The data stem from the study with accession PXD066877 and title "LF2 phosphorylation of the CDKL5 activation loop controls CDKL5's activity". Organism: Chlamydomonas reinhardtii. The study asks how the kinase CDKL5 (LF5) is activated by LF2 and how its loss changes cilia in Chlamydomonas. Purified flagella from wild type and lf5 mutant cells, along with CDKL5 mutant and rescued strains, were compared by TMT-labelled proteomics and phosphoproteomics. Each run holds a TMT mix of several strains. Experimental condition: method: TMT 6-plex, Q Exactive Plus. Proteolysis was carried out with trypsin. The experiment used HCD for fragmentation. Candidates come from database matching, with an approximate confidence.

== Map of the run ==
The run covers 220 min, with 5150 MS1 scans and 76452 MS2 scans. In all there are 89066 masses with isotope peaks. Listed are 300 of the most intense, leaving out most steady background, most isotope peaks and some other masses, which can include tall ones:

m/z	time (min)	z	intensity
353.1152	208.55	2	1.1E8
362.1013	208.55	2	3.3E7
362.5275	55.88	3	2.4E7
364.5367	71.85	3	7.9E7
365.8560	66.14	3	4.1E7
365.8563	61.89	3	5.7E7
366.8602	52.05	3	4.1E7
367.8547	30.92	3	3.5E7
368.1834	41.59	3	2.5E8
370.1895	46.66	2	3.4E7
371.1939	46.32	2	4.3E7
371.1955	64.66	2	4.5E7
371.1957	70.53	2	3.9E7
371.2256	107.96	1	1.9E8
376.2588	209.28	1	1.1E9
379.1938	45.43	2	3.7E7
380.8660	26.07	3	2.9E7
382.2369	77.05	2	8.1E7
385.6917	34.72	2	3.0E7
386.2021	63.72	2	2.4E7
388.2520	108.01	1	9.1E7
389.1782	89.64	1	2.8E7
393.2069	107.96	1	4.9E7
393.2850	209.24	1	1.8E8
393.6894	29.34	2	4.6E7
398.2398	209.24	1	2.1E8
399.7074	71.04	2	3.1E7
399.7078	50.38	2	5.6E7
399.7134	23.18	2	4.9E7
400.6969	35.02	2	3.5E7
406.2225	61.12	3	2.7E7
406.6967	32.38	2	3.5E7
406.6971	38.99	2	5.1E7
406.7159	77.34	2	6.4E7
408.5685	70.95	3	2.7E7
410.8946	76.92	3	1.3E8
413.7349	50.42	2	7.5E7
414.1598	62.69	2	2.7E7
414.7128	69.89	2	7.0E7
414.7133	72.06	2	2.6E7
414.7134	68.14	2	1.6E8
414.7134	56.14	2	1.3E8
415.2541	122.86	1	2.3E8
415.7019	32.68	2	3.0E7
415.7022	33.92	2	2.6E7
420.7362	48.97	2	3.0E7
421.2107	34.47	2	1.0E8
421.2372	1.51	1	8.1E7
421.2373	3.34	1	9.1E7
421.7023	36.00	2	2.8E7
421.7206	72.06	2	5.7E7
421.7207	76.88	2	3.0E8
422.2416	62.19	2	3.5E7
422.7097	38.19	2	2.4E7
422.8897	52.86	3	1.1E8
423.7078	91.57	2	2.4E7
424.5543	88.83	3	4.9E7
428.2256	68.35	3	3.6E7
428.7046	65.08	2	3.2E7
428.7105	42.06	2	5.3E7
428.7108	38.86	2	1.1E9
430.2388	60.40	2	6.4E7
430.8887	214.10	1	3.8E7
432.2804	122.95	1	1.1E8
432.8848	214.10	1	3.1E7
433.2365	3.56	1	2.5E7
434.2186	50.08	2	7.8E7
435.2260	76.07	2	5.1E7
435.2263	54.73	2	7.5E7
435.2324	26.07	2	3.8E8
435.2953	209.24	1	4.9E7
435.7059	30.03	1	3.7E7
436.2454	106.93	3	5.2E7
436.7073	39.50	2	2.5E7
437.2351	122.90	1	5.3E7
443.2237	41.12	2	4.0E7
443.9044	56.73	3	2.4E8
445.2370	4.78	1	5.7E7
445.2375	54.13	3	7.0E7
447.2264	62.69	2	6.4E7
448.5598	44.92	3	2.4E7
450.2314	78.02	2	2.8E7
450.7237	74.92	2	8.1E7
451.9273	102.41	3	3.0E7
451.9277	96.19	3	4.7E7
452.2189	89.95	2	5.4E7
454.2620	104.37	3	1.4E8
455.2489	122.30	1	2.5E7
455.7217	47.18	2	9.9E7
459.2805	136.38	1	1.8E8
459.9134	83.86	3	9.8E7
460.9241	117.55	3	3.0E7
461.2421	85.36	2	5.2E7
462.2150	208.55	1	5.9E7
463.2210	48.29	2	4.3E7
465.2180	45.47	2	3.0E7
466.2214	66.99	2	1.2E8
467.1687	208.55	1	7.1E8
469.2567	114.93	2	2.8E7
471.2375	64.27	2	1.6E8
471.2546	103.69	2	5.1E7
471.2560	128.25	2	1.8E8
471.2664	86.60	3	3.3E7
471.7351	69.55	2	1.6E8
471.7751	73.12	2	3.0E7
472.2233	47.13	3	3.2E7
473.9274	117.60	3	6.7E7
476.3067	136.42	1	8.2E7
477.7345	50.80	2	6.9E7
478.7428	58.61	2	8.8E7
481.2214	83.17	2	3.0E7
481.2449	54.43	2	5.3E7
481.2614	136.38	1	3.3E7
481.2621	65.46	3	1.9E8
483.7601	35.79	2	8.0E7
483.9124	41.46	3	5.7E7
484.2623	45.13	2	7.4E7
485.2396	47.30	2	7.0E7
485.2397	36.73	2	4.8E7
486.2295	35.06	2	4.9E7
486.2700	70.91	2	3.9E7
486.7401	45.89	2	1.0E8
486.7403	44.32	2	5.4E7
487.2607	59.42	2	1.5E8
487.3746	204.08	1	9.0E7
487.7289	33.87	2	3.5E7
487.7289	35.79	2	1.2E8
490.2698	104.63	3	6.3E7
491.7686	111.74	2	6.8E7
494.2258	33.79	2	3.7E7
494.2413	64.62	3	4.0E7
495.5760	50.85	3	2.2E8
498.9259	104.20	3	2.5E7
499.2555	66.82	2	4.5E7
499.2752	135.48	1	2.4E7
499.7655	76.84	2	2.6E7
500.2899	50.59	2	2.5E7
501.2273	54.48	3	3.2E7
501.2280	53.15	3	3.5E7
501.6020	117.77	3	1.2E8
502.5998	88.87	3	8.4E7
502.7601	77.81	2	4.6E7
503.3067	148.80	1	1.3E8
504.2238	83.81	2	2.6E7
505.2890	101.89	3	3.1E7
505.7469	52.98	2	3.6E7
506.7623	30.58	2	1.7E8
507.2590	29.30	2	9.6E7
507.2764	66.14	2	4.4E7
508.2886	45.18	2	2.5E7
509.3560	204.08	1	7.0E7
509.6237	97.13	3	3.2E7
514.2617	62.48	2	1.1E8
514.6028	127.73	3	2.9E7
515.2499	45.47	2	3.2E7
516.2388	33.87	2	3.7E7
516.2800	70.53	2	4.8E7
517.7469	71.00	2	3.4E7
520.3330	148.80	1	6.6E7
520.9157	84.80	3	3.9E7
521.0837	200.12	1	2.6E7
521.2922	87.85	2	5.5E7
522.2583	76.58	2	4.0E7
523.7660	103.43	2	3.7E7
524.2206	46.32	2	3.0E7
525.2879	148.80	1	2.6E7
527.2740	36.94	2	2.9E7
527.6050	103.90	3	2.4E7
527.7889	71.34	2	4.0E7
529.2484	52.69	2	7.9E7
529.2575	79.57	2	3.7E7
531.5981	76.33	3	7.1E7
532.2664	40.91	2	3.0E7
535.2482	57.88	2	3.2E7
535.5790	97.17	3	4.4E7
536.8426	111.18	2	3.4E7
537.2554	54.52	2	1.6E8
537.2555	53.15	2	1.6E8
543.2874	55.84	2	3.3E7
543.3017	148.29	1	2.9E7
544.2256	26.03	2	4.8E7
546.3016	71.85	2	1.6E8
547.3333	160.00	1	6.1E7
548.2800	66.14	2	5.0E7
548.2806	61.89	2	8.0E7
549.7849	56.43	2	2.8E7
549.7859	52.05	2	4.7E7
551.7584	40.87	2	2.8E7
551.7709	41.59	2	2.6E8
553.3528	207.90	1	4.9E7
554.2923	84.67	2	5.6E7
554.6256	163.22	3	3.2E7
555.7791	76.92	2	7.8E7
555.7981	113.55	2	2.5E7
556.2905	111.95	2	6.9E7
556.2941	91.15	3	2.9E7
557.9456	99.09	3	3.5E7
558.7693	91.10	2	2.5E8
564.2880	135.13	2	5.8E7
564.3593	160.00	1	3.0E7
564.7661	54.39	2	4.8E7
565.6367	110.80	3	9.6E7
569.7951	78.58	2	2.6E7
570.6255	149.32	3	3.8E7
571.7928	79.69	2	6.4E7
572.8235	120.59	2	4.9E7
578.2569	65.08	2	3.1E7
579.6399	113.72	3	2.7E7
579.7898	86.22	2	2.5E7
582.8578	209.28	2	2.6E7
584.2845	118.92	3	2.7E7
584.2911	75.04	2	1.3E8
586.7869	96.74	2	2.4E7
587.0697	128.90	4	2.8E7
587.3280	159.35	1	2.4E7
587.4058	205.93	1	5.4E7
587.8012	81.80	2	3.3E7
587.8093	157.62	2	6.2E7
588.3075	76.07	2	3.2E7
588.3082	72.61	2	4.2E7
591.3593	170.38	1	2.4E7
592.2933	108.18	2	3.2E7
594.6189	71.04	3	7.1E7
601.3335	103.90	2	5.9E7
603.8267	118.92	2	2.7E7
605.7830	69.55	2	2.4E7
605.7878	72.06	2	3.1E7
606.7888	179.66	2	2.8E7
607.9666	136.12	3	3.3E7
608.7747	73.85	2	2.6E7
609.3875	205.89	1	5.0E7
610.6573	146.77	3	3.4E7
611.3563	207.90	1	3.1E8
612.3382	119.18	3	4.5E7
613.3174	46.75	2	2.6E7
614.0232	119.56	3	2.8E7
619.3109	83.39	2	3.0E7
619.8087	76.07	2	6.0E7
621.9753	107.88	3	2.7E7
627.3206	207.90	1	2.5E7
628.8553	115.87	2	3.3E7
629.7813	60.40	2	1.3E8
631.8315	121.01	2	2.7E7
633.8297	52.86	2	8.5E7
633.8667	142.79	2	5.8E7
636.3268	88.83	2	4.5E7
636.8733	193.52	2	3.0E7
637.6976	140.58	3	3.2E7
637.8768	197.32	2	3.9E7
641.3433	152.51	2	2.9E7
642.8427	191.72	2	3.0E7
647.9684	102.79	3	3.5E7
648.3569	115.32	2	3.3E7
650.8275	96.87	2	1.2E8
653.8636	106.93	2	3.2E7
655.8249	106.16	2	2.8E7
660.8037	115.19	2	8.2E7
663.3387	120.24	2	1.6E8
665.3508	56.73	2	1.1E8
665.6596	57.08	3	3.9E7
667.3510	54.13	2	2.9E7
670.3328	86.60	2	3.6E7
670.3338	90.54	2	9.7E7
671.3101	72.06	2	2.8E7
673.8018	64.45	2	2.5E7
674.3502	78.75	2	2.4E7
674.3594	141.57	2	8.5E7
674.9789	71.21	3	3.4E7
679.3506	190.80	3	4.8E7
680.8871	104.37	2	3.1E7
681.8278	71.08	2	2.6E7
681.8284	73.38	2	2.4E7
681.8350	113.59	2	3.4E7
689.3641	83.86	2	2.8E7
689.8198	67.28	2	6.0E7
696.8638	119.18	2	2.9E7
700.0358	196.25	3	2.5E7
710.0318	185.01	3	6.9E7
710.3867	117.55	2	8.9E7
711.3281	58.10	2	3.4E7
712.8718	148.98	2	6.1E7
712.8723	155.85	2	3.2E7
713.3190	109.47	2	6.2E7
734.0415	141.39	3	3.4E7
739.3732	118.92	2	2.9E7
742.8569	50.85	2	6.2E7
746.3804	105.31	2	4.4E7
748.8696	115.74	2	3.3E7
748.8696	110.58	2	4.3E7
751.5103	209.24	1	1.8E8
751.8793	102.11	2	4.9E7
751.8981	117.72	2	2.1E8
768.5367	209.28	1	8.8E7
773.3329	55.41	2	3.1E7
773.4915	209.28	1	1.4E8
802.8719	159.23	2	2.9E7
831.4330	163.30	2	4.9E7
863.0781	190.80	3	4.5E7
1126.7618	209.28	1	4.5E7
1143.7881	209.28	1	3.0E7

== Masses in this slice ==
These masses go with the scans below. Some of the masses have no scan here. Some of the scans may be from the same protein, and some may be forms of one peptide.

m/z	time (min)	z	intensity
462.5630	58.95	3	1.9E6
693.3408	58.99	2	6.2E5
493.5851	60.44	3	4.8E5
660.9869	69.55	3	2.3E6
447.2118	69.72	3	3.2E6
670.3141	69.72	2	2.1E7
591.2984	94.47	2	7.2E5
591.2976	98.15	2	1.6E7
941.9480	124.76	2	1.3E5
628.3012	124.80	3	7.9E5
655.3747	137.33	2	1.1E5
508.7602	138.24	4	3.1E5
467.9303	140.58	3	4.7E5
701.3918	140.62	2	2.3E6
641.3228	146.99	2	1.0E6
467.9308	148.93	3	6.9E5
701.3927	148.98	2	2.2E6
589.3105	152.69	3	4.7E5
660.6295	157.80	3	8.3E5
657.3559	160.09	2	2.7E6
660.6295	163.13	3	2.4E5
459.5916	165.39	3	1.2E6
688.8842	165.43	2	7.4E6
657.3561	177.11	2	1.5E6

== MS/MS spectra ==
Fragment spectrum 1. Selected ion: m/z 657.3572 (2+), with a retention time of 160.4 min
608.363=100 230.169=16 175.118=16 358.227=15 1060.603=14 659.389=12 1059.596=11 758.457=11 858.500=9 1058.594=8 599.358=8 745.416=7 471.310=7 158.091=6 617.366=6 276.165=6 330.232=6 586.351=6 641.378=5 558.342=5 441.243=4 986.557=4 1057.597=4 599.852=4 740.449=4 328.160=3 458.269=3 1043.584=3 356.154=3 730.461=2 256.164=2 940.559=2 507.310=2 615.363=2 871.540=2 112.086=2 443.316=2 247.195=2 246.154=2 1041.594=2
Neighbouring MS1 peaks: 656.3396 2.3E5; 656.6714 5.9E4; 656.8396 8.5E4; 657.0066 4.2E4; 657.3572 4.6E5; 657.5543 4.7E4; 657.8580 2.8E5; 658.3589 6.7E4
Candidates, best first:
* [TMT6plex]-QLSTVLS[Phospho]TR, very high
Interpreted peaks: 112.086 imm(R-NH3); 158.091 y1-NH3; 175.118 y1; 230.169 tag ion; 276.165 y2; 328.160 y5++; 330.232 a1; 358.227 b1; 443.316 a2; 458.269 y4-H3PO4; 471.310 b2; 558.342 b3; 608.363 p-H3PO4++; 641.378 b4-H2O; 659.389 b4; 730.461 a5; 740.449 b5-H2O; 745.416 y7-H3PO4; 758.457 b5; 858.500 y8-H3PO4; 871.540 b6; 940.559 b7-H3PO4

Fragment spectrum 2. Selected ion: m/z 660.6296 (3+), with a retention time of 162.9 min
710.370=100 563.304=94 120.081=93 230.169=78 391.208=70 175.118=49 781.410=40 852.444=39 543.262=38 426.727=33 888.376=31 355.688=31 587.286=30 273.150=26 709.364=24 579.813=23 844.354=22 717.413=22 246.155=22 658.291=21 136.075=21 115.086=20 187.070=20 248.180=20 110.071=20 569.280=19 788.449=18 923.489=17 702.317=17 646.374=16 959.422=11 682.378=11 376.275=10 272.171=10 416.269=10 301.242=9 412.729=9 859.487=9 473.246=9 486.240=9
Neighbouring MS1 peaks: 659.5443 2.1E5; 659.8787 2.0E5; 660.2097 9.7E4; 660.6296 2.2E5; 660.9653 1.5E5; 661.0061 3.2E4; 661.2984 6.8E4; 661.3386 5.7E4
Candidates, best first:
* [TMT6plex]-VSM[Oxidation]FAAAAGEDGGGTS[Phospho]AR, moderate
* [TMT6plex]-VSM[Oxidation]FAAAAGEDGGGT[Phospho]SAR, very low
Same sequence; the site is what is uncertain.
Interpreted peaks (best match): 120.081 imm(F); 175.118 y1; 187.070 int. GE; 230.169 tag ion; 246.155 y2; 301.242 a1; 416.269 b2; 473.246 y5-H3PO4; 563.304 b3; 587.286 y7-H3PO4; 646.374 b4-CH4SO; 682.378 a4; 702.317 y8-H3PO4; 710.370 b4; 717.413 b5-CH4SO; 781.410 b5; 788.449 b6-CH4SO; 852.444 b6; 859.487 b7-CH4SO; 888.376 y10-H3PO4; 923.489 b7; 959.422 y11-H3PO4

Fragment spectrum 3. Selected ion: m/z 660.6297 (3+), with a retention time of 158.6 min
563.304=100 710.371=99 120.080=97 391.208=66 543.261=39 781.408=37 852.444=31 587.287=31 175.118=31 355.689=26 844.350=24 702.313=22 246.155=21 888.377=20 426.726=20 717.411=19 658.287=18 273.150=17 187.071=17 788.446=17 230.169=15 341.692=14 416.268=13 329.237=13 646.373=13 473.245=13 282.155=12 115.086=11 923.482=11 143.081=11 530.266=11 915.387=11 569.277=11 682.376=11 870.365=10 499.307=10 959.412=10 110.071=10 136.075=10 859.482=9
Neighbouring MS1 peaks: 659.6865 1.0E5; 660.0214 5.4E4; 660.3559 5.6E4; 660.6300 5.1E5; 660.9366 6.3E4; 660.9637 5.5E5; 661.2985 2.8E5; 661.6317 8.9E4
Candidates, best first:
* [TMT6plex]-VSM[Oxidation]FAAAAGEDGGGTS[Phospho]AR, moderate
* [TMT6plex]-VSM[Oxidation]FAAAAGEDGGGT[Phospho]SAR, very low
Same sequence; the site is what is uncertain.
Interpreted peaks (best match): 115.086 int. AA-CO; 120.080 imm(F); 143.081 int. AA; 175.118 y1; 187.071 int. GE; 230.169 tag ion; 246.155 y2; 329.237 b1; 416.268 b2; 473.245 y5-H3PO4; 499.307 b3-CH4SO; 530.266 y6-H3PO4; 563.304 b3; 587.287 y7-H3PO4; 646.373 b4-CH4SO; 682.376 a4; 702.313 y8-H3PO4; 710.371 b4; 717.411 b5-CH4SO; 781.408 b5; 788.446 b6-CH4SO; 852.444 b6; 859.482 b7-CH4SO; 888.377 y10-H3PO4; 923.482 b7; 959.412 y11-H3PO4

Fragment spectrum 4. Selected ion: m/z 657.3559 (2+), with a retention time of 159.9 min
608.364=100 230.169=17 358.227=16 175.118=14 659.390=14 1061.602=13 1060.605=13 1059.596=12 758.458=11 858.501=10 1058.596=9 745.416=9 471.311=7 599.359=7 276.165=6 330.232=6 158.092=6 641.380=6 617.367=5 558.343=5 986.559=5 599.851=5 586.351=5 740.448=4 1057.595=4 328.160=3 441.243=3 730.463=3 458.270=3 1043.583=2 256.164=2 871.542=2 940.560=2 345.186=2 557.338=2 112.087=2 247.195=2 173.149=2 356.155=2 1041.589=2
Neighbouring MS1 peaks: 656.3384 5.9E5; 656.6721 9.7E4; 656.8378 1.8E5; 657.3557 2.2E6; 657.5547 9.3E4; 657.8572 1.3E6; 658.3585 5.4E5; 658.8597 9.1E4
The same precursor as scan 1. The peaks in common include scan 1's b2, b3, b4, b5, b6, y1, y2 and y5++.
Candidates, best first:
* [TMT6plex]-QLSTVLS[Phospho]TR, very high
Interpreted peaks: 112.087 imm(R-NH3); 158.092 y1-NH3; 175.118 y1; 230.169 tag ion; 276.165 y2; 328.160 y5++; 330.232 a1; 345.186 y3-H3PO4; 358.227 b1; 458.270 y4-H3PO4; 471.311 b2; 557.338 y5-H3PO4; 558.343 b3; 608.364 p-H3PO4++; 641.380 b4-H2O; 659.390 b4; 730.463 a5; 740.448 b5-H2O; 745.416 y7-H3PO4; 758.458 b5; 858.501 y8-H3PO4; 871.542 b6; 940.560 b7-H3PO4

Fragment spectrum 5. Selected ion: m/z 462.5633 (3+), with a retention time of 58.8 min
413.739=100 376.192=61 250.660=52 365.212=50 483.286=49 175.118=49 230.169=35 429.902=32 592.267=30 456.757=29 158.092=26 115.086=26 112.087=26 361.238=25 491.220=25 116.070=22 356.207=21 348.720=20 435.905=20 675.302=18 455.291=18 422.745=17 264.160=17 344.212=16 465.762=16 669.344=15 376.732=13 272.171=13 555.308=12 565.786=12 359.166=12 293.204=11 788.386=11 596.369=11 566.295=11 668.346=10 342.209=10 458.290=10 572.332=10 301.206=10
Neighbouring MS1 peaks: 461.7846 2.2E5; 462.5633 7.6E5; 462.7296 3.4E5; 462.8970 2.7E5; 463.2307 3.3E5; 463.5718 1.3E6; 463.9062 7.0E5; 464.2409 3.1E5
Candidates, best first:
* [TMT6plex]-GGRLT[Phospho]TDNSR, very high
Interpreted peaks: 112.087 imm(R-NH3); 158.092 y1-NH3; 175.118 y1; 230.169 tag ion; 250.660 b3++; 344.212 b2; 348.720 b5-H3PO4++; 359.166 y3-NH3; 376.192 y3; 429.902 p-H3PO4+++; 456.757 b7-H3PO4++; 483.286 b3-NH3; 491.220 y4; 592.267 y5; 596.369 b4-NH3; 675.302 y6-H3PO4; 788.386 y7-H3PO4

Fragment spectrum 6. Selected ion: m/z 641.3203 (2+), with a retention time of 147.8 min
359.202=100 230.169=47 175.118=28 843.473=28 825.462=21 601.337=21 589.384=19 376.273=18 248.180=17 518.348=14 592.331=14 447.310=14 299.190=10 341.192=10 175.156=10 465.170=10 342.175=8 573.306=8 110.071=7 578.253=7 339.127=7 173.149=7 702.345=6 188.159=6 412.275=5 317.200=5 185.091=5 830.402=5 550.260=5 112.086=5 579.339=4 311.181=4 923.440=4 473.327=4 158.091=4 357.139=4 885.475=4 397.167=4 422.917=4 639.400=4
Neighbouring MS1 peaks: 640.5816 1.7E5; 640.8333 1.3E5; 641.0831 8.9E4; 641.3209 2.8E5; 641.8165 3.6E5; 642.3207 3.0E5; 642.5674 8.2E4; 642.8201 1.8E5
Candidates, best first:
* [TMT6plex]-S[Phospho]LGLGADPSR, high
Interpreted peaks: 112.086 imm(R-NH3); 158.091 y1-NH3; 175.118 y1; 185.091 int. PS; 230.169 tag ion; 341.192 y3-H2O; 342.175 y3-NH3; 359.202 y3; 397.167 b1; 412.275 b2-H3PO4; 592.331 p-H3PO4++; 639.400 b5-H3PO4; 825.462 b7-H3PO4; 885.475 y9; 923.440 b7

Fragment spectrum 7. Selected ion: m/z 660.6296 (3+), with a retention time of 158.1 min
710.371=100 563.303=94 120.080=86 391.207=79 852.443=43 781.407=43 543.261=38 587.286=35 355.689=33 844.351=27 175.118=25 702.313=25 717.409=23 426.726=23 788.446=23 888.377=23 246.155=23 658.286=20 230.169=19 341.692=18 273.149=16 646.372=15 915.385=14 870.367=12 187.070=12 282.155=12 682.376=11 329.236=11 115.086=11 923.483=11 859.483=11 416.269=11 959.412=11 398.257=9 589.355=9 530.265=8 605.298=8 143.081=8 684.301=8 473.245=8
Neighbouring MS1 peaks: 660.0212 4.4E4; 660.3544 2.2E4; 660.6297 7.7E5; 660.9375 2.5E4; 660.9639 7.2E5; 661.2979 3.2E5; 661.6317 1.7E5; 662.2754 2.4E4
Candidates, best first:
* [TMT6plex]-VSM[Oxidation]FAAAAGEDGGGTS[Phospho]AR, moderate
* [TMT6plex]-VSM[Oxidation]FAAAAGEDGGGT[Phospho]SAR, very low
Same sequence; the site is what is uncertain.
Interpreted peaks (best match): 115.086 int. AA-CO; 120.080 imm(F); 143.081 int. AA; 175.118 y1; 187.070 int. GE; 230.169 tag ion; 246.155 y2; 329.236 b1; 398.257 b2-H2O; 416.269 b2; 473.245 y5-H3PO4; 530.265 y6-H3PO4; 563.303 b3; 587.286 y7-H3PO4; 646.372 b4-CH4SO; 682.376 a4; 702.313 y8-H3PO4; 710.371 b4; 717.409 b5-CH4SO; 781.407 b5; 788.446 b6-CH4SO; 852.443 b6; 859.483 b7-CH4SO; 888.377 y10-H3PO4; 923.483 b7; 959.412 y11-H3PO4

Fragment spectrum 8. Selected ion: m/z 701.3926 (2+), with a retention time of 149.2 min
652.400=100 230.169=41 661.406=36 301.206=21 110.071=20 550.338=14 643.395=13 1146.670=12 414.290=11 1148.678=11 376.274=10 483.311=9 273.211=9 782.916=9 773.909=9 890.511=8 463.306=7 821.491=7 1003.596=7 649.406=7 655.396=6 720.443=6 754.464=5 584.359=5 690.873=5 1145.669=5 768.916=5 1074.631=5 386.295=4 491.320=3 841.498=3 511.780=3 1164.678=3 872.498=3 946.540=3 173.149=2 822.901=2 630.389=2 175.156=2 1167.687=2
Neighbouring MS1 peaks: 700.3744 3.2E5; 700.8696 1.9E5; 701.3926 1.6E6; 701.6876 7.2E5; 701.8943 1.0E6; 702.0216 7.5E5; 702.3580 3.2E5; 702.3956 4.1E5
Candidates, best first:
* [TMT6plex]-ALS[Phospho]TAVSSK[TMT6plex], very high
Interpreted peaks: 230.169 tag ion; 273.211 a1; 301.206 b1; 376.274 y1; 386.295 a2; 414.290 b2; 463.306 y2; 483.311 b3-H3PO4; 550.338 y3; 584.359 b4-H3PO4; 649.406 y4; 652.400 p-H3PO4++; 655.396 b5-H3PO4; 720.443 y5; 754.464 b6-H3PO4; 821.491 y6; 841.498 b7-H3PO4; 890.511 y7-H3PO4; 1003.596 y8-H3PO4

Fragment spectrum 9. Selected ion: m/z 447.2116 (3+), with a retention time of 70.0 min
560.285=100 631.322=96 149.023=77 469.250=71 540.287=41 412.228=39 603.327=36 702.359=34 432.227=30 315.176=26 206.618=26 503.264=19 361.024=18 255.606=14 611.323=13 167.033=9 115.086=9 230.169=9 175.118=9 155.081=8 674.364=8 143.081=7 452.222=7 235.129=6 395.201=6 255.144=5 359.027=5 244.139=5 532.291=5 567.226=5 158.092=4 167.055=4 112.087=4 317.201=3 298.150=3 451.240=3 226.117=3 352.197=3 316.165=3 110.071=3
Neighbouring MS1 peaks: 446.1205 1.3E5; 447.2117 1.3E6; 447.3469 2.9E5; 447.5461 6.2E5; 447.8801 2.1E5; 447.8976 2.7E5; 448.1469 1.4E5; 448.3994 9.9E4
Candidates, best first:
* [TMT6plex]-SDAGAAAGPAS[Phospho]R, very high
Interpreted peaks: 112.087 imm(R-NH3); 115.086 int. AA-CO; 143.081 int. AA; 155.081 int. GP; 158.092 y1-NH3; 175.118 y1; 206.618 y4-H3PO4++; 226.117 int. AGP; 230.169 tag ion; 235.129 y5-H3PO4++; 244.139 y2-H3PO4; 255.606 y4++; 315.176 y3-H3PO4; 317.201 b1; 412.228 y4-H3PO4; 432.227 b2; 469.250 y5-H3PO4; 503.264 b3; 532.291 a4; 540.287 y6-H3PO4; 560.285 b4; 567.226 y5; 603.327 a5; 611.323 y7-H3PO4; 631.322 b5; 674.364 a6; 702.359 b6

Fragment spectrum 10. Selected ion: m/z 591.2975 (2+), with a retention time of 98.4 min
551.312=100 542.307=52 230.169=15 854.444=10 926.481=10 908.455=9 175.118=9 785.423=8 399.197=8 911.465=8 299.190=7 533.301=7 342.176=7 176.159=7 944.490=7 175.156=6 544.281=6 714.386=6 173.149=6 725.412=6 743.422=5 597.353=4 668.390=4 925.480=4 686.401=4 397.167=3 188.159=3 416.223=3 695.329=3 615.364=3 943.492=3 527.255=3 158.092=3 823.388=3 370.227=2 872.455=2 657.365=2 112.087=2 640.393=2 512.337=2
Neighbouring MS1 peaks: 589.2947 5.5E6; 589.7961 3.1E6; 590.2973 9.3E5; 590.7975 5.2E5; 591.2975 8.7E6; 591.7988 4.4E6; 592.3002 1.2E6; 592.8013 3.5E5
Candidates, best first:
* [TMT6plex]-S[Phospho]AGLGAGPSR, very high
Interpreted peaks: 112.087 imm(R-NH3); 158.092 y1-NH3; 175.118 y1; 230.169 tag ion; 342.176 y3-NH3; 370.227 b2-H3PO4; 397.167 b1; 399.197 y4-NH3; 416.223 y4; 527.255 y6-NH3; 542.307 p-H3PO4++; 544.281 y6; 597.353 b5-H3PO4; 657.365 y7; 668.390 b6-H3PO4; 695.329 b5; 714.386 y8; 725.412 b7-H3PO4; 785.423 y9; 823.388 b7

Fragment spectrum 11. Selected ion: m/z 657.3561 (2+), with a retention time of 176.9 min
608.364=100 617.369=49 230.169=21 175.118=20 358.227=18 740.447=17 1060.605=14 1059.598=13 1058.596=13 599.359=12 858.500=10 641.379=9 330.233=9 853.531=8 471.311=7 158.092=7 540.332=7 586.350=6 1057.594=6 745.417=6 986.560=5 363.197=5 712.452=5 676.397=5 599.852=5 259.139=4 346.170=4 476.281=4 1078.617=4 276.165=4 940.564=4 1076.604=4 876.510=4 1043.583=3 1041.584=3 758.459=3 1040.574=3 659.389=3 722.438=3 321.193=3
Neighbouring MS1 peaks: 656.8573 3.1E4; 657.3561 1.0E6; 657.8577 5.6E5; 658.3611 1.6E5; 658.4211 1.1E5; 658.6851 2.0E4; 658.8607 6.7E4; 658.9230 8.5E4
Same precursor as scan 4, but 17 min later. A modification may sit on another residue here, which would move the fragments between the two sites. Recurring here: scan 4's b1, b2, y1 and y2.
Candidates, best first:
* [TMT6plex]-QLS[Phospho]TVLSTR, very high
Interpreted peaks: 158.092 y1-NH3; 175.118 y1; 230.169 tag ion; 259.139 y2-NH3; 276.165 y2; 330.233 a1; 346.170 y3-NH3; 358.227 b1; 363.197 y3; 471.311 b2; 476.281 y4; 540.332 b3-H3PO4; 608.364 p-H3PO4++; 641.379 b4-H3PO4; 676.397 y6; 740.447 b5-H3PO4; 745.417 y7-H3PO4; 853.531 b6-H3PO4; 858.500 y8-H3PO4; 940.564 b7-H3PO4

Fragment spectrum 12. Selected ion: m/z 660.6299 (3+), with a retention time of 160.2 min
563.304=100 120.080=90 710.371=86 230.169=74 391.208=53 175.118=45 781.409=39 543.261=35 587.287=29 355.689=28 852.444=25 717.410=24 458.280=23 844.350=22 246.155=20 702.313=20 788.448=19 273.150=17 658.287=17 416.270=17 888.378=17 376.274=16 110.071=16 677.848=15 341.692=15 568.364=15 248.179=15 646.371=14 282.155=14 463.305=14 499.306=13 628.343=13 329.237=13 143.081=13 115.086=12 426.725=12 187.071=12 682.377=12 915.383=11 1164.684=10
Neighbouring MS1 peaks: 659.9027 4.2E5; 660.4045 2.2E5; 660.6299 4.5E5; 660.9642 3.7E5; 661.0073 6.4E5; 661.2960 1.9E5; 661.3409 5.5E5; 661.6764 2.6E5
Candidates, best first:
* [TMT6plex]-VSM[Oxidation]FAAAAGEDGGGTS[Phospho]AR, moderate
* [TMT6plex]-VSM[Oxidation]FAAAAGEDGGGT[Phospho]SAR, very low
Same sequence; the site is what is uncertain.
Interpreted peaks (best match): 115.086 int. AA-CO; 120.080 imm(F); 143.081 int. AA; 175.118 y1; 187.071 int. GE; 230.169 tag ion; 246.155 y2; 329.237 b1; 416.270 b2; 499.306 b3-CH4SO; 563.304 b3; 587.287 y7-H3PO4; 646.371 b4-CH4SO; 682.377 a4; 702.313 y8-H3PO4; 710.371 b4; 717.410 b5-CH4SO; 781.409 b5; 788.448 b6-CH4SO; 852.444 b6; 888.378 y10-H3PO4

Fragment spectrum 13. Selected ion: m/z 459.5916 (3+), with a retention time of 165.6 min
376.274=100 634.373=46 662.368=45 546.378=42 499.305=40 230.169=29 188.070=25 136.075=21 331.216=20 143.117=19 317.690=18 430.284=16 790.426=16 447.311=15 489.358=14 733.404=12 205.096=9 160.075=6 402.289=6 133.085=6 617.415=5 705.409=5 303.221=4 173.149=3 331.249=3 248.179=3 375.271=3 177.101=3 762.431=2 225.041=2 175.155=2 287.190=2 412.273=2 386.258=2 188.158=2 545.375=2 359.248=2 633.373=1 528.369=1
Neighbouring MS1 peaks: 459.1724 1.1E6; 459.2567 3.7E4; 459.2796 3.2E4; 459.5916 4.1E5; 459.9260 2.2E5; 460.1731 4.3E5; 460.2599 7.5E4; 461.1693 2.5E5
Candidates, best first:
* [TMT6plex]-TVS[Phospho]YAGIK[TMT6plex], very high
Interpreted peaks: 136.075 imm(Y); 230.169 tag ion; 303.221 a1; 331.216 b1; 359.248 y1-NH3; 376.274 y1; 402.289 a2; 412.273 b2-H2O; 430.284 b2; 489.358 y2; 499.305 b3-H3PO4; 528.369 y3-H2O; 546.378 y3; 617.415 y4; 662.368 b4-H3PO4; 733.404 b5-H3PO4; 790.426 b6-H3PO4

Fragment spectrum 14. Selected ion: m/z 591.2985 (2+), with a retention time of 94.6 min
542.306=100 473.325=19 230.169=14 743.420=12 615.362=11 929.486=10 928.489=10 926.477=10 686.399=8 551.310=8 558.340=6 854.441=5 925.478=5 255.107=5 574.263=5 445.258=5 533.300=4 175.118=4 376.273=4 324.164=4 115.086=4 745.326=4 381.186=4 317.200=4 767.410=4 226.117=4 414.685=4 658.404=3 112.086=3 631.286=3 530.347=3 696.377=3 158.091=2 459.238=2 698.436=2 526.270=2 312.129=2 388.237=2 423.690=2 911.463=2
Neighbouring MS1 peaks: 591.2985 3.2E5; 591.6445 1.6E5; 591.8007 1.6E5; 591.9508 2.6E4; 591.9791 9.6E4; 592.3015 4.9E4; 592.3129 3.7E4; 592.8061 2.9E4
Candidates, best first:
* [TMT6plex]-SAGLGAGPS[Phospho]R, very high
Interpreted peaks: 112.086 imm(R-NH3); 158.091 y1-NH3; 175.118 y1; 226.117 int. AGP; 230.169 tag ion; 317.200 b1; 388.237 b2; 445.258 b3; 526.270 y6-H3PO4; 530.347 a4; 542.306 p-H3PO4++; 558.340 b4; 615.362 b5; 658.404 a6; 686.399 b6; 696.377 y8-H3PO4; 743.420 b7; 767.410 y9-H3PO4
Another precursor seems to contribute: [TMT6plex]-DGGDGNTASAPQPK[TMT6plex] [z=3] - 376.273 y1; 459.238 b3; 473.325 y2; 574.263 b4; 631.286 b5; 698.436 y4; 745.326 b6

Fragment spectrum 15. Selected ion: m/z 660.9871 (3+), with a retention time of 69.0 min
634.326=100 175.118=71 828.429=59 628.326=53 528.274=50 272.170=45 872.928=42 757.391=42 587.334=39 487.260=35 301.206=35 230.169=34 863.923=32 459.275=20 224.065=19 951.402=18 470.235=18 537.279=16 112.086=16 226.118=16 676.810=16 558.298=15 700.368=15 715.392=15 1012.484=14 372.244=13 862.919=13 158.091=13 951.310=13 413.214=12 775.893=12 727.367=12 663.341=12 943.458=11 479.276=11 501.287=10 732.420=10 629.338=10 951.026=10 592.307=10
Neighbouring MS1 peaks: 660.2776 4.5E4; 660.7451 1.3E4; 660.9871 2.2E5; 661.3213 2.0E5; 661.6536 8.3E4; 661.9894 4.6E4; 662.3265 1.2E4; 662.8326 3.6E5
Candidates, best first:
* [TMT6plex]-AASQQRS[Phospho]DAGAAAGPASR, very high
Interpreted peaks: 112.086 imm(R-NH3); 158.091 y1-NH3; 175.118 y1; 226.118 int. AGP; 230.169 tag ion; 301.206 b1; 372.244 b2; 413.214 y4-NH3; 459.275 b3; 470.235 y5-NH3; 487.260 y5; 528.274 b8-H3PO4++; 558.298 y6; 587.334 b4; 592.307 b10-H3PO4++; 628.326 p-H3PO4+++; 629.338 y7; 663.341 b12-H3PO4++; 676.810 b11++; 700.368 y8; 715.392 b5; 727.367 b14-H3PO4++; 757.391 y9; 775.893 b15-H3PO4++; 828.429 y10; 943.458 y11; 1012.484 y12-H3PO4

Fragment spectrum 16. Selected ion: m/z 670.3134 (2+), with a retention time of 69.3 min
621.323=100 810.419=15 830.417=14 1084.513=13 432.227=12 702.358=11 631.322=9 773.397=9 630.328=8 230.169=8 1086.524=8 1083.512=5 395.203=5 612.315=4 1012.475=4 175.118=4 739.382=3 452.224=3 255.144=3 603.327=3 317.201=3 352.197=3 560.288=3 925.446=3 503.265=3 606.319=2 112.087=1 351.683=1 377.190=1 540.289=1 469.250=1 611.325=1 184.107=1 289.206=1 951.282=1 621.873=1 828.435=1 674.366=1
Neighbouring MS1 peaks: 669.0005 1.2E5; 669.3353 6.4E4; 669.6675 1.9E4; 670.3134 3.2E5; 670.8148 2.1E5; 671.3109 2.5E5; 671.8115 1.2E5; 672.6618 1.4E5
Same neutral mass as scan 9, at another charge. The peaks in common include that scan's b1, b2, b3, b4, b5, b6 and y1.
Candidates, best first:
* [TMT6plex]-SDAGAAAGPAS[Phospho]R, very high
Interpreted peaks: 112.087 imm(R-NH3); 175.118 y1; 230.169 tag ion; 289.206 a1; 317.201 b1; 432.227 b2; 469.250 y5-H3PO4; 503.265 b3; 540.289 y6-H3PO4; 560.288 b4; 603.327 a5; 611.325 y7-H3PO4; 621.323 p-H3PO4++; 631.322 b5; 674.366 a6; 702.358 b6; 739.382 y9-H3PO4; 773.397 b7; 810.419 y10-H3PO4; 830.417 b8; 925.446 y11-H3PO4

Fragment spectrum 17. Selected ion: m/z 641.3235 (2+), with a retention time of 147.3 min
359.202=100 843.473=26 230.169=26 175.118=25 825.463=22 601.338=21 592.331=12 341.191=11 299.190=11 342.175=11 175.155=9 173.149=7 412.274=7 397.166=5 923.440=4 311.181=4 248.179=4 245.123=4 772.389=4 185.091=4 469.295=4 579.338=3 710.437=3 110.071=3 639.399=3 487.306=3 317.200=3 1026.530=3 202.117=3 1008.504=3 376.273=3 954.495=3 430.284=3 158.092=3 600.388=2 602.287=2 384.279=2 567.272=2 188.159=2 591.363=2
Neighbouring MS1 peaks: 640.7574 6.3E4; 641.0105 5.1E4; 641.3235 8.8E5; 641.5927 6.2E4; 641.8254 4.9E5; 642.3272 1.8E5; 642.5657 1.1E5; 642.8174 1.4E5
The same precursor as scan 6. Shared peaks include that scan's b1, b7, y1 and y3.
Candidates, best first:
* [TMT6plex]-S[Phospho]LGLGADPSR, very high
Interpreted peaks: 158.092 y1-NH3; 175.118 y1; 185.091 int. PS; 230.169 tag ion; 245.123 y2-NH3; 341.191 y3-H2O; 342.175 y3-NH3; 359.202 y3; 397.166 b1; 412.274 b2-H3PO4; 469.295 b3-H3PO4; 567.272 b3; 592.331 p-H3PO4++; 602.287 y6; 639.399 b5-H3PO4; 710.437 b6-H3PO4; 772.389 y8; 825.463 b7-H3PO4; 923.440 b7

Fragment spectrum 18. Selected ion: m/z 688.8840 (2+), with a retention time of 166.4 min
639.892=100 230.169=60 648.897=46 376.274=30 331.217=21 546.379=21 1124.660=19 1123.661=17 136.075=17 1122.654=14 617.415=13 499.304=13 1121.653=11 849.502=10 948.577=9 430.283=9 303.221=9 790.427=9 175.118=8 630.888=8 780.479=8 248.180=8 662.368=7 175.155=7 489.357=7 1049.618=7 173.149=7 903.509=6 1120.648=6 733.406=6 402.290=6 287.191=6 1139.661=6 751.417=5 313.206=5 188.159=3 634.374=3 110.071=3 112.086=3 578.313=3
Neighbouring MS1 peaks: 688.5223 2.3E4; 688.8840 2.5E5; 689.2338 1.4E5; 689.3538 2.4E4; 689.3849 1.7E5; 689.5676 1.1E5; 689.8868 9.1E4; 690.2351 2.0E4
Same neutral mass as scan 13, in a different charge state. Shared peaks include that scan's b1, b2, y1, y2, y3 and y4.
Candidates, best first:
* [TMT6plex]-TVS[Phospho]YAGIK[TMT6plex], very high
Interpreted peaks: 136.075 imm(Y); 230.169 tag ion; 303.221 a1; 331.217 b1; 376.274 y1; 402.290 a2; 430.283 b2; 489.357 y2; 499.304 b3-H3PO4; 546.379 y3; 617.415 y4; 639.892 p-H3PO4++; 662.368 b4-H3PO4; 733.406 b5-H3PO4; 780.479 y5; 790.427 b6-H3PO4; 849.502 y6-H3PO4; 903.509 b7-H3PO4

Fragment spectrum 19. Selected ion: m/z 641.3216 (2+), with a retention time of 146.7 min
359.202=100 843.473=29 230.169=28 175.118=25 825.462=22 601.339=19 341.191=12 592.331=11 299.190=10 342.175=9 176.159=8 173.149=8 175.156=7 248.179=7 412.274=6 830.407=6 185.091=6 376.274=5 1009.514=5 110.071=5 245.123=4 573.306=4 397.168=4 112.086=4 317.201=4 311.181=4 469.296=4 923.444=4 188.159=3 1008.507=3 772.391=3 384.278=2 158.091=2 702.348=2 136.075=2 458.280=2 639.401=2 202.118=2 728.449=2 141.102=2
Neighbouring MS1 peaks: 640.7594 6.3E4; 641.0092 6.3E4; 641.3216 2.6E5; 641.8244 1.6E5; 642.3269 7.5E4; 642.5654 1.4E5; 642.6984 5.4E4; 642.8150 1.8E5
Same precursor as scan 6. Recurring here: scan 6's b1, b7, y1 and y3.
Candidates, best first:
* [TMT6plex]-S[Phospho]LGLGADPSR, very high
Interpreted peaks: 112.086 imm(R-NH3); 158.091 y1-NH3; 175.118 y1; 185.091 int. PS; 230.169 tag ion; 245.123 y2-NH3; 341.191 y3-H2O; 342.175 y3-NH3; 359.202 y3; 397.168 b1; 412.274 b2-H3PO4; 469.296 b3-H3PO4; 592.331 p-H3PO4++; 639.401 b5-H3PO4; 772.391 y8; 825.462 b7-H3PO4; 923.444 b7

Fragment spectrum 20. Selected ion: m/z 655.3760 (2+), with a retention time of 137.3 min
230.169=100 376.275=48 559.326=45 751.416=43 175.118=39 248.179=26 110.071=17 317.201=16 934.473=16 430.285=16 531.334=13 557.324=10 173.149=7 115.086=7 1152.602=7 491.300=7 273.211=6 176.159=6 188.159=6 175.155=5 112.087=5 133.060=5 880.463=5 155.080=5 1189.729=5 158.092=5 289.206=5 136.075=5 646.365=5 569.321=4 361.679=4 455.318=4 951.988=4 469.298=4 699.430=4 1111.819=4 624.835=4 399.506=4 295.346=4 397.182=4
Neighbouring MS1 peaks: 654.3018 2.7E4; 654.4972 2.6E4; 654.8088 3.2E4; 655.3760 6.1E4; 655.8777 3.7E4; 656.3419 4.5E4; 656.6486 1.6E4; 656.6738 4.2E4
Candidates, best first:
* [TMT6plex]-SLEPYDK[TMT6plex], very high
Interpreted peaks: 136.075 imm(Y); 230.169 tag ion; 289.206 a1; 317.201 b1; 376.275 y1; 430.285 b2; 491.300 y2; 531.334 a3; 559.326 b3; 646.365 p-H2O++; 751.416 y4; 880.463 y5; 934.473 b6

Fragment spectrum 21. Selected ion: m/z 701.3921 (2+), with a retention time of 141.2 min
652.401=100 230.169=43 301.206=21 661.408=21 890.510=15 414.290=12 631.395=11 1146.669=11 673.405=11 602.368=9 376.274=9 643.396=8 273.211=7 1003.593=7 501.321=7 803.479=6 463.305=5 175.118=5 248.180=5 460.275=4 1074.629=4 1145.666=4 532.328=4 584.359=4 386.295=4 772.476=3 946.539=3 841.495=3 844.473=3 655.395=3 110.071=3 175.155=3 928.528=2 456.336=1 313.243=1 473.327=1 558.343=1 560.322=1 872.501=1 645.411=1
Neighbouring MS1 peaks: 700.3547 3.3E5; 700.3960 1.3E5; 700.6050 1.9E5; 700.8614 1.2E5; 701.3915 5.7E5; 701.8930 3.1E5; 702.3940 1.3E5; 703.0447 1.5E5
The same precursor as scan 8, but 8 min earlier. A modification may sit on another residue here, which would move the fragments between the two sites. Recurring here: that scan's b1, b2, y1 and y2.
Candidates, best first:
* [TMT6plex]-ALSTAVS[Phospho]SK[TMT6plex], very high
Interpreted peaks: 230.169 tag ion; 273.211 a1; 301.206 b1; 376.274 y1; 386.295 a2; 414.290 b2; 463.305 y2; 473.327 a3; 501.321 b3; 532.328 y3-H3PO4; 584.359 b4-H2O; 602.368 b4; 631.395 y4-H3PO4; 645.411 a5; 652.401 p-H3PO4++; 655.395 b5-H2O; 673.405 b5; 772.476 b6; 803.479 y6-H3PO4; 841.495 b7-H3PO4; 890.510 y7-H3PO4; 928.528 b8-H3PO4; 1003.593 y8-H3PO4

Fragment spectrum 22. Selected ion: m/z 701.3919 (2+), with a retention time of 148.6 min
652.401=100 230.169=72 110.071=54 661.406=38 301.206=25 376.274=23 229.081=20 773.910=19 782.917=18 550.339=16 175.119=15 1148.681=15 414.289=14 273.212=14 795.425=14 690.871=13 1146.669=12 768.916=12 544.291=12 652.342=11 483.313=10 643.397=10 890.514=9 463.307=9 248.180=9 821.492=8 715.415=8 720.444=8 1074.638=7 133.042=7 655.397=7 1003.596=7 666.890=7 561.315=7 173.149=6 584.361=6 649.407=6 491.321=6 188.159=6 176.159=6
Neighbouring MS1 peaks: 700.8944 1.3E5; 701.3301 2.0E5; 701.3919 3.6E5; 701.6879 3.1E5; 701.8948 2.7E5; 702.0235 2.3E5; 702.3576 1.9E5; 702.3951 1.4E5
Same precursor as scan 21, but 7 min later. A modification may sit on another residue here, which would move the fragments between the two sites. Shared peaks include that scan's b1, b2, y1 and y2.
Candidates, best first:
* [TMT6plex]-ALS[Phospho]TAVSSK[TMT6plex], very high
Interpreted peaks: 230.169 tag ion; 273.212 a1; 301.206 b1; 376.274 y1; 414.289 b2; 463.307 y2; 483.313 b3-H3PO4; 550.339 y3; 584.361 b4-H3PO4; 649.407 y4; 652.401 p-H3PO4++; 655.397 b5-H3PO4; 720.444 y5; 821.492 y6; 890.514 y7-H3PO4; 1003.596 y8-H3PO4

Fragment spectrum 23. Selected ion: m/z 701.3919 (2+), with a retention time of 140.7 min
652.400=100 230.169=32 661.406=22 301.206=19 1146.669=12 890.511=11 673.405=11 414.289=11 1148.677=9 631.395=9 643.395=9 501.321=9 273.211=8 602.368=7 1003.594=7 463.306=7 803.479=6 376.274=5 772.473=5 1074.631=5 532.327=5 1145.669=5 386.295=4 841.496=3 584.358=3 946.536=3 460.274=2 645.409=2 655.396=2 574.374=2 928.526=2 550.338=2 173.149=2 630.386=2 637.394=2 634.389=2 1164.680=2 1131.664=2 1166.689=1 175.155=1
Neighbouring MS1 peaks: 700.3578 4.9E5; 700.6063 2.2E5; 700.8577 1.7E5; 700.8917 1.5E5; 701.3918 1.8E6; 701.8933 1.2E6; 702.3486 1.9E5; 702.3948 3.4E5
The same precursor as scan 22, but 8 min earlier. A modification may sit on another residue here, which would move the fragments between the two sites. Recurring here: that scan's b1, b2, y1 and y2.
Candidates, best first:
* [TMT6plex]-ALSTAVS[Phospho]SK[TMT6plex], very high
Interpreted peaks: 230.169 tag ion; 273.211 a1; 301.206 b1; 376.274 y1; 386.295 a2; 414.289 b2; 463.306 y2; 501.321 b3; 532.327 y3-H3PO4; 574.374 a4; 584.358 b4-H2O; 602.368 b4; 631.395 y4-H3PO4; 645.409 a5; 652.400 p-H3PO4++; 655.396 b5-H2O; 673.405 b5; 772.473 b6; 803.479 y6-H3PO4; 841.496 b7-H3PO4; 890.511 y7-H3PO4; 928.526 b8-H3PO4; 1003.594 y8-H3PO4

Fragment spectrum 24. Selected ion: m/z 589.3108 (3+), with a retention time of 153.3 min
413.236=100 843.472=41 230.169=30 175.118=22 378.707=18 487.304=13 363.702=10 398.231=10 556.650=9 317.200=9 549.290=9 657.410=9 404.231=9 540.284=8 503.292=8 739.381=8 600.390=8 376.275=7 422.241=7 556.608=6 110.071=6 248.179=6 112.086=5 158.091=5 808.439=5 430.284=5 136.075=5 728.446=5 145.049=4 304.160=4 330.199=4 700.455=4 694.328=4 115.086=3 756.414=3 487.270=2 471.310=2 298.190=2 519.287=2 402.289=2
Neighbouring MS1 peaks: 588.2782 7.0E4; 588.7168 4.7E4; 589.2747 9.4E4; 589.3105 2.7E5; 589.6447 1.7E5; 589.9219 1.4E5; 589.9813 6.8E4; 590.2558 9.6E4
Candidates, best first:
* [TMT6plex]-SLGLGADPS[Phospho]RGALSR, high
* [TMT6plex]-SLGLGADPSRGALS[Phospho]R, very low
Same sequence; the site is what is uncertain.
Interpreted peaks (best match): 112.086 imm(R-NH3); 158.091 y1-NH3; 175.118 y1; 230.169 tag ion; 317.200 b1; 330.199 y6++; 402.289 a2; 413.236 y8-H3PO4++; 430.284 b2; 487.304 b3; 503.292 y5; 556.650 p-H3PO4+++; 600.390 b4; 657.410 b5; 700.455 a6; 728.446 b6; 843.472 b7

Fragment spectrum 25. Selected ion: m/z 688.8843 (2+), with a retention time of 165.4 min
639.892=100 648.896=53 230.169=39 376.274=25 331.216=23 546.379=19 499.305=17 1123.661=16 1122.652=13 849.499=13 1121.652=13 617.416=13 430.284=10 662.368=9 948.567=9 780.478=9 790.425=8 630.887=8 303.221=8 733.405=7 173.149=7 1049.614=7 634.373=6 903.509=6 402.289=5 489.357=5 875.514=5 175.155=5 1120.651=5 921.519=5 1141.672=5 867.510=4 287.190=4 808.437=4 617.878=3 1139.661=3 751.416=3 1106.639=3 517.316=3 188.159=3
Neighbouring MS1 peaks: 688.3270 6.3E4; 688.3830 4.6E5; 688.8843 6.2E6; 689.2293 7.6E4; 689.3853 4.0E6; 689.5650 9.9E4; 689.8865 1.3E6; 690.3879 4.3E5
Same precursor as scan 18. Recurring here: that scan's b1, b2, y1, y2, y3, y4 and y5.
Candidates, best first:
* [TMT6plex]-TVS[Phospho]YAGIK[TMT6plex], very high
Interpreted peaks: 230.169 tag ion; 303.221 a1; 331.216 b1; 376.274 y1; 402.289 a2; 430.284 b2; 489.357 y2; 499.305 b3-H3PO4; 546.379 y3; 617.416 y4; 639.892 p-H3PO4++; 662.368 b4-H3PO4; 733.405 b5-H3PO4; 780.478 y5; 790.425 b6-H3PO4; 849.499 y6-H3PO4; 903.509 b7-H3PO4; 948.567 y7-H3PO4

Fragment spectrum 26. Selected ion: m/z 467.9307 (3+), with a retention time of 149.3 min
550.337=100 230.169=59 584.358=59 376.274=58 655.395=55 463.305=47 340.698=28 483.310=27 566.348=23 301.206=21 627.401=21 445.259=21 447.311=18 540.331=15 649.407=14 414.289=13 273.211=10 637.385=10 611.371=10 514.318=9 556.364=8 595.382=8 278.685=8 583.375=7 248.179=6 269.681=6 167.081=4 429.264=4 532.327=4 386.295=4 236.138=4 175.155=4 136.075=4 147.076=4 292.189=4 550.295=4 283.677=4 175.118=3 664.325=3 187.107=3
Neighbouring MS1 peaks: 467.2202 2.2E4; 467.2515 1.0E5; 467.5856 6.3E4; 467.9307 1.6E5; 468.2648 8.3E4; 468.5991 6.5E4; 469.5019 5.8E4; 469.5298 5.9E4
The same neutral mass as scan 8, at another charge and at about the same time. Recurring here: scan 8's b1, b2, y1, y2, y3 and y4.
Candidates, best first:
* [TMT6plex]-ALS[Phospho]TAVSSK[TMT6plex], high
* [TMT6plex]-ALST[Phospho]AVSSK[TMT6plex], very low
Same sequence; the site is what is uncertain.
Interpreted peaks (best match): 187.107 int. VS; 230.169 tag ion; 273.211 a1; 301.206 b1; 376.274 y1; 386.295 a2; 414.289 b2; 463.305 y2; 483.310 b3-H3PO4; 532.327 y3-H2O; 550.337 y3; 584.358 b4-H3PO4; 649.407 y4; 655.395 b5-H3PO4; 664.325 b4-H2O

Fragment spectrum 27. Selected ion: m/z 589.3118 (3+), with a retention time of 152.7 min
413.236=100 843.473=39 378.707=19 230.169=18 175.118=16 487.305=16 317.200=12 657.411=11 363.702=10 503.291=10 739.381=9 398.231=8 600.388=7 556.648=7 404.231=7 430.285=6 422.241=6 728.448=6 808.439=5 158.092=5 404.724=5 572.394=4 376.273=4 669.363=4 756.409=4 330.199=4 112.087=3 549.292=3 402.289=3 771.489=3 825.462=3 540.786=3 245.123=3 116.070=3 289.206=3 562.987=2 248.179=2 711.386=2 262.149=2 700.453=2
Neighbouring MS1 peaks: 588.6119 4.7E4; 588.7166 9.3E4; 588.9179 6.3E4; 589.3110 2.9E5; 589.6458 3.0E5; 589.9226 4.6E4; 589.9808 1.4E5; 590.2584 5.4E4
The same precursor as scan 24. Recurring here: that scan's b3, b4, b5, b6, b7, y1, y5 and y6++.
Candidates, best first:
* [TMT6plex]-SLGLGADPS[Phospho]RGALSR, very high
Interpreted peaks: 112.087 imm(R-NH3); 158.092 y1-NH3; 175.118 y1; 230.169 tag ion; 245.123 y2-NH3; 262.149 y2; 289.206 a1; 317.200 b1; 330.199 y6++; 402.289 a2; 413.236 y8-H3PO4++; 430.285 b2; 487.305 b3; 503.291 y5; 556.648 p-H3PO4+++; 572.394 a4; 600.388 b4; 657.411 b5; 700.453 a6; 728.448 b6; 825.462 b7-H2O; 843.473 b7

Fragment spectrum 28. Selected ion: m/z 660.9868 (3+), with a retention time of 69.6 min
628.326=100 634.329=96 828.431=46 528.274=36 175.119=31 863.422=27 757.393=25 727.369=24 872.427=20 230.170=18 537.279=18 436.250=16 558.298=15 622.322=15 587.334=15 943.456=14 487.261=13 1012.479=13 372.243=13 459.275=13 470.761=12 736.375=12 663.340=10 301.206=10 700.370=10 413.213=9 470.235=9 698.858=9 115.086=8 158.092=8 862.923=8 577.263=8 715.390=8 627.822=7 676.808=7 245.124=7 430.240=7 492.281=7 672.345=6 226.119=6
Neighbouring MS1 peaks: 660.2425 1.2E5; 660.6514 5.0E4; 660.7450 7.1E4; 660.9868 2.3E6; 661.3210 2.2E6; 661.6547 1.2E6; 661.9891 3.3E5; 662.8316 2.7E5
The same precursor as scan 15. Shared peaks include that scan's b11++, y1, y5, y6, y8, y9, y10 and y11.
Candidates, best first:
* [TMT6plex]-AASQQRS[Phospho]DAGAAAGPASR, very high
Interpreted peaks: 158.092 y1-NH3; 175.119 y1; 226.119 int. AGP; 230.170 tag ion; 245.124 y2-NH3; 301.206 b1; 372.243 b2; 413.213 y4-NH3; 430.240 y4; 436.250 b6++; 459.275 b3; 470.235 y5-NH3; 470.761 b7-H3PO4++; 487.261 y5; 528.274 b8-H3PO4++; 558.298 y6; 577.263 b8++; 587.334 b4; 627.822 b11-H3PO4++; 628.326 p-H3PO4+++; 663.340 b12-H3PO4++; 676.808 b11++; 698.858 b13-H3PO4++; 700.370 y8; 715.390 b5; 727.369 b14-H3PO4++; 757.393 y9; 828.431 y10; 943.456 y11; 1012.479 y12-H3PO4

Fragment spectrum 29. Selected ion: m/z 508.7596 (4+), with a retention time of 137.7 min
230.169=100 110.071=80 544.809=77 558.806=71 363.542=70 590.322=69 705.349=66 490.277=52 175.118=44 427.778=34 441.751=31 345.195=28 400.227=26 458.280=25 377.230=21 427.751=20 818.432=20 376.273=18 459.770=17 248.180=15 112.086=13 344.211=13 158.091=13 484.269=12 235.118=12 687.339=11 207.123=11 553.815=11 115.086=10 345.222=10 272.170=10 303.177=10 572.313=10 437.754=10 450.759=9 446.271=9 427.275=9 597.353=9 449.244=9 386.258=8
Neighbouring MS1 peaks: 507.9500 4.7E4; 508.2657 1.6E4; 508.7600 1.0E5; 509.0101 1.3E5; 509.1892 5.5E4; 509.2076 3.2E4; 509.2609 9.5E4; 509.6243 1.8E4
Candidates, best first:
* [TMT6plex]-NAS[Phospho]IREPHLNGSTGLR isolated at M+1, moderate
Interpreted peaks: 110.071 imm(H); 112.086 imm(R-NH3); 158.091 y1-NH3; 175.118 y1; 207.123 int. PH-CO; 230.169 tag ion; 235.118 int. PH; 344.211 b1; 345.222 y3; 377.230 b5-H3PO4++; 400.227 y8-H2O++; 441.751 b6-H3PO4++; 446.271 y4; 484.269 b3-H3PO4; 490.277 b7-H3PO4++; 558.806 b8-H3PO4++; 572.313 y6-H2O; 590.322 y6; 597.353 b4-H3PO4; 687.339 y7-NH3

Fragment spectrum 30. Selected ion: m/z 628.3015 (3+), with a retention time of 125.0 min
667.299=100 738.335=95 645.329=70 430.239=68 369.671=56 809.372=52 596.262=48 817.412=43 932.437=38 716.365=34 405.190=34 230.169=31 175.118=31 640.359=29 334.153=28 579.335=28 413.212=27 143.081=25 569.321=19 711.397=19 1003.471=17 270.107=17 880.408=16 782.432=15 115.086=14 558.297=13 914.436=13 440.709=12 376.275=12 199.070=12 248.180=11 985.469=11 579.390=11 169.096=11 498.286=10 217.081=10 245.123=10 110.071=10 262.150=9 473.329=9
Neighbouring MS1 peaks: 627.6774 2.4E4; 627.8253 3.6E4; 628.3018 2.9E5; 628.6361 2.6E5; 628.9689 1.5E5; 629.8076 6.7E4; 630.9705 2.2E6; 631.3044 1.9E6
Candidates, best first:
* [TMT6plex]-S[Phospho]AGAAAAAADTASQPASR, very high
Interpreted peaks: 115.086 int. AA-CO; 143.081 int. AA; 169.096 int. PA; 175.118 y1; 199.070 int. DT-H2O; 217.081 int. DT; 230.169 tag ion; 245.123 y2-NH3; 262.150 y2; 413.212 y4-NH3; 430.239 y4; 498.286 b4-H3PO4; 558.297 y5; 569.321 b5-H3PO4; 596.262 b4; 640.359 b6-H3PO4; 645.329 y6; 667.299 b5; 711.397 b7-H3PO4; 716.365 y7; 738.335 b6; 782.432 b8-H3PO4; 809.372 b7; 817.412 y8; 880.408 b8; 914.436 y9-H2O; 932.437 y9; 985.469 y10-H2O; 1003.471 y10

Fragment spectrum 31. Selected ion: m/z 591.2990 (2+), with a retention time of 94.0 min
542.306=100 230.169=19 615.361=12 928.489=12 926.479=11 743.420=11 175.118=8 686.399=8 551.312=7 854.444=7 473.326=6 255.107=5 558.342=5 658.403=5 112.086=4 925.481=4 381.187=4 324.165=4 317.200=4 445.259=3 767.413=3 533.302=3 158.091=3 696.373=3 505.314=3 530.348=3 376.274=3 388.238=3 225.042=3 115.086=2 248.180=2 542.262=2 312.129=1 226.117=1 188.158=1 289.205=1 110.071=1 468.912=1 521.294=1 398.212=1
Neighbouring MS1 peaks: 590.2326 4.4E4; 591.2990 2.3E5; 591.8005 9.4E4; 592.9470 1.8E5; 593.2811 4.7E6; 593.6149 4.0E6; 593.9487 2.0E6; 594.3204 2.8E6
The same precursor as scan 14. The peaks in common include scan 14's b1, b2, b3, b4, b5, b6, b7 and y1.
Candidates, best first:
* [TMT6plex]-SAGLGAGPS[Phospho]R, very high
Interpreted peaks: 112.086 imm(R-NH3); 158.091 y1-NH3; 175.118 y1; 226.117 int. AGP; 230.169 tag ion; 289.205 a1; 317.200 b1; 388.238 b2; 398.212 y4-H3PO4; 445.259 b3; 530.348 a4; 542.306 p-H3PO4++; 558.342 b4; 615.361 b5; 658.403 a6; 686.399 b6; 696.373 y8-H3PO4; 743.420 b7; 767.413 y9-H3PO4

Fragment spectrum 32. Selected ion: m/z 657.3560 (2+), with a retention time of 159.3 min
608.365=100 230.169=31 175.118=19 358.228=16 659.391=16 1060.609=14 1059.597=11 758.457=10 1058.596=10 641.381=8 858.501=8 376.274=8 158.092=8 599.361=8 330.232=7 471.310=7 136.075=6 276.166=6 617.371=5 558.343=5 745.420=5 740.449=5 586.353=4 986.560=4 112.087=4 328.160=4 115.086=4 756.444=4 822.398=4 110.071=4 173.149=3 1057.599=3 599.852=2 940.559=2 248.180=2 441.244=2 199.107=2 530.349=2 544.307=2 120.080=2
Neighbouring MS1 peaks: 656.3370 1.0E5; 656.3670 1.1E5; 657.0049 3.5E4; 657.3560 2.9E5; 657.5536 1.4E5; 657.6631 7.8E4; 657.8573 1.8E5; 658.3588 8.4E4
The same precursor as scan 4. Recurring here: that scan's b1, b2, b3, b4, b5, y1, y2 and y5++.
Candidates, best first:
* [TMT6plex]-QLSTVLS[Phospho]TR, very high
Interpreted peaks: 112.087 imm(R-NH3); 158.092 y1-NH3; 175.118 y1; 230.169 tag ion; 276.166 y2; 328.160 y5++; 330.232 a1; 358.228 b1; 471.310 b2; 530.349 a3; 558.343 b3; 608.365 p-H3PO4++; 641.381 b4-H2O; 659.391 b4; 740.449 b5-H2O; 745.420 y7-H3PO4; 758.457 b5; 858.501 y8-H3PO4; 940.559 b7-H3PO4

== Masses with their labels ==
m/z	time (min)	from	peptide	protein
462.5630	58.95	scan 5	[TMT6plex]-GGRLT[Phospho]TDNSR	Uncharacterized protein (A0A2K3E5Z8)
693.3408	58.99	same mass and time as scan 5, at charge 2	[TMT6plex]-GGRLT[Phospho]TDNSR	Uncharacterized protein (A0A2K3E5Z8)
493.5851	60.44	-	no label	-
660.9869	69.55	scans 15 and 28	[TMT6plex]-AASQQRS[Phospho]DAGAAAGPASR	Uncharacterized protein (A0A2K3E5Z8)
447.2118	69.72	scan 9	[TMT6plex]-SDAGAAAGPAS[Phospho]R	Uncharacterized protein (A0A2K3E5Z8)
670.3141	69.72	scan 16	[TMT6plex]-SDAGAAAGPAS[Phospho]R	Uncharacterized protein (A0A2K3E5Z8)
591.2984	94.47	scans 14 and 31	[TMT6plex]-SAGLGAGPS[Phospho]R	Uncharacterized protein (A0A2K3E5Z8)
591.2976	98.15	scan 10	[TMT6plex]-S[Phospho]AGLGAGPSR	Uncharacterized protein (A0A2K3E5Z8)
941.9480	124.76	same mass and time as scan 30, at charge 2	[TMT6plex]-S[Phospho]AGAAAAAADTASQPASR	Uncharacterized protein (A0A2K3E5Z8)
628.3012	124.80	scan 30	[TMT6plex]-S[Phospho]AGAAAAAADTASQPASR	Uncharacterized protein (A0A2K3E5Z8)
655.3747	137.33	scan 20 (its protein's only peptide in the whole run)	[TMT6plex]-SLEPYDK[TMT6plex]	Uncharacterized protein (A8ITN7) (rests on one peptide)
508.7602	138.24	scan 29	[TMT6plex]-NAS[Phospho]IREPHLNGSTGLR isolated at M+1 (uncertain)	Uncharacterized protein (A0A2K3E5Z8), if the peptide is right
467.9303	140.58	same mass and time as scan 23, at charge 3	[TMT6plex]-ALSTAVS[Phospho]SK[TMT6plex]	Uncharacterized protein (A0A2K3E5Z8)
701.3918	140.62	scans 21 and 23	[TMT6plex]-ALSTAVS[Phospho]SK[TMT6plex]	Uncharacterized protein (A0A2K3E5Z8)
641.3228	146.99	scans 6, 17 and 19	[TMT6plex]-S[Phospho]LGLGADPSR	Uncharacterized protein (A0A2K3E5Z8)
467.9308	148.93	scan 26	[TMT6plex]-ALS[Phospho]TAVSSK[TMT6plex] (site uncertain)	Uncharacterized protein (A0A2K3E5Z8)
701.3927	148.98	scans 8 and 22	[TMT6plex]-ALS[Phospho]TAVSSK[TMT6plex]	Uncharacterized protein (A0A2K3E5Z8)
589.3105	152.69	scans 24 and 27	[TMT6plex]-SLGLGADPS[Phospho]RGALSR	Uncharacterized protein (A0A2K3E5Z8)
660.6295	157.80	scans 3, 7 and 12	[TMT6plex]-VSM[Oxidation]FAAAAGEDGGGTS[Phospho]AR (site uncertain)	Uncharacterized protein (A0A2K3E5Z8)
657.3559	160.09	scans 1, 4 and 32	[TMT6plex]-QLSTVLS[Phospho]TR	Uncharacterized protein (A0A2K3E5Z8)
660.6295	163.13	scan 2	[TMT6plex]-VSM[Oxidation]FAAAAGEDGGGTS[Phospho]AR (site uncertain)	Uncharacterized protein (A0A2K3E5Z8)
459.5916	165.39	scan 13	[TMT6plex]-TVS[Phospho]YAGIK[TMT6plex]	Uncharacterized protein (A0A2K3E5Z8)
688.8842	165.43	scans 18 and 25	[TMT6plex]-TVS[Phospho]YAGIK[TMT6plex]	Uncharacterized protein (A0A2K3E5Z8)
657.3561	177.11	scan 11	[TMT6plex]-QLS[Phospho]TVLSTR	Uncharacterized protein (A0A2K3E5Z8)

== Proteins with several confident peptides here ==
- Scans 1, 2, 3, 4, 5, 6, 7, 8, 9, 10, 11, 12, 13, 14, 15, 16, 17, 18, 19, 21, 22, 23, 24, 25, 26, 27, 28, 30, 31 and 32: 11 peptides of Uncharacterized protein (CHLRE_01g019900v5, A0A2K3E5Z8). These scans cover residues 329-346, 352-369 and 463-541 of its 799 residues. Scan 29 may belong here too.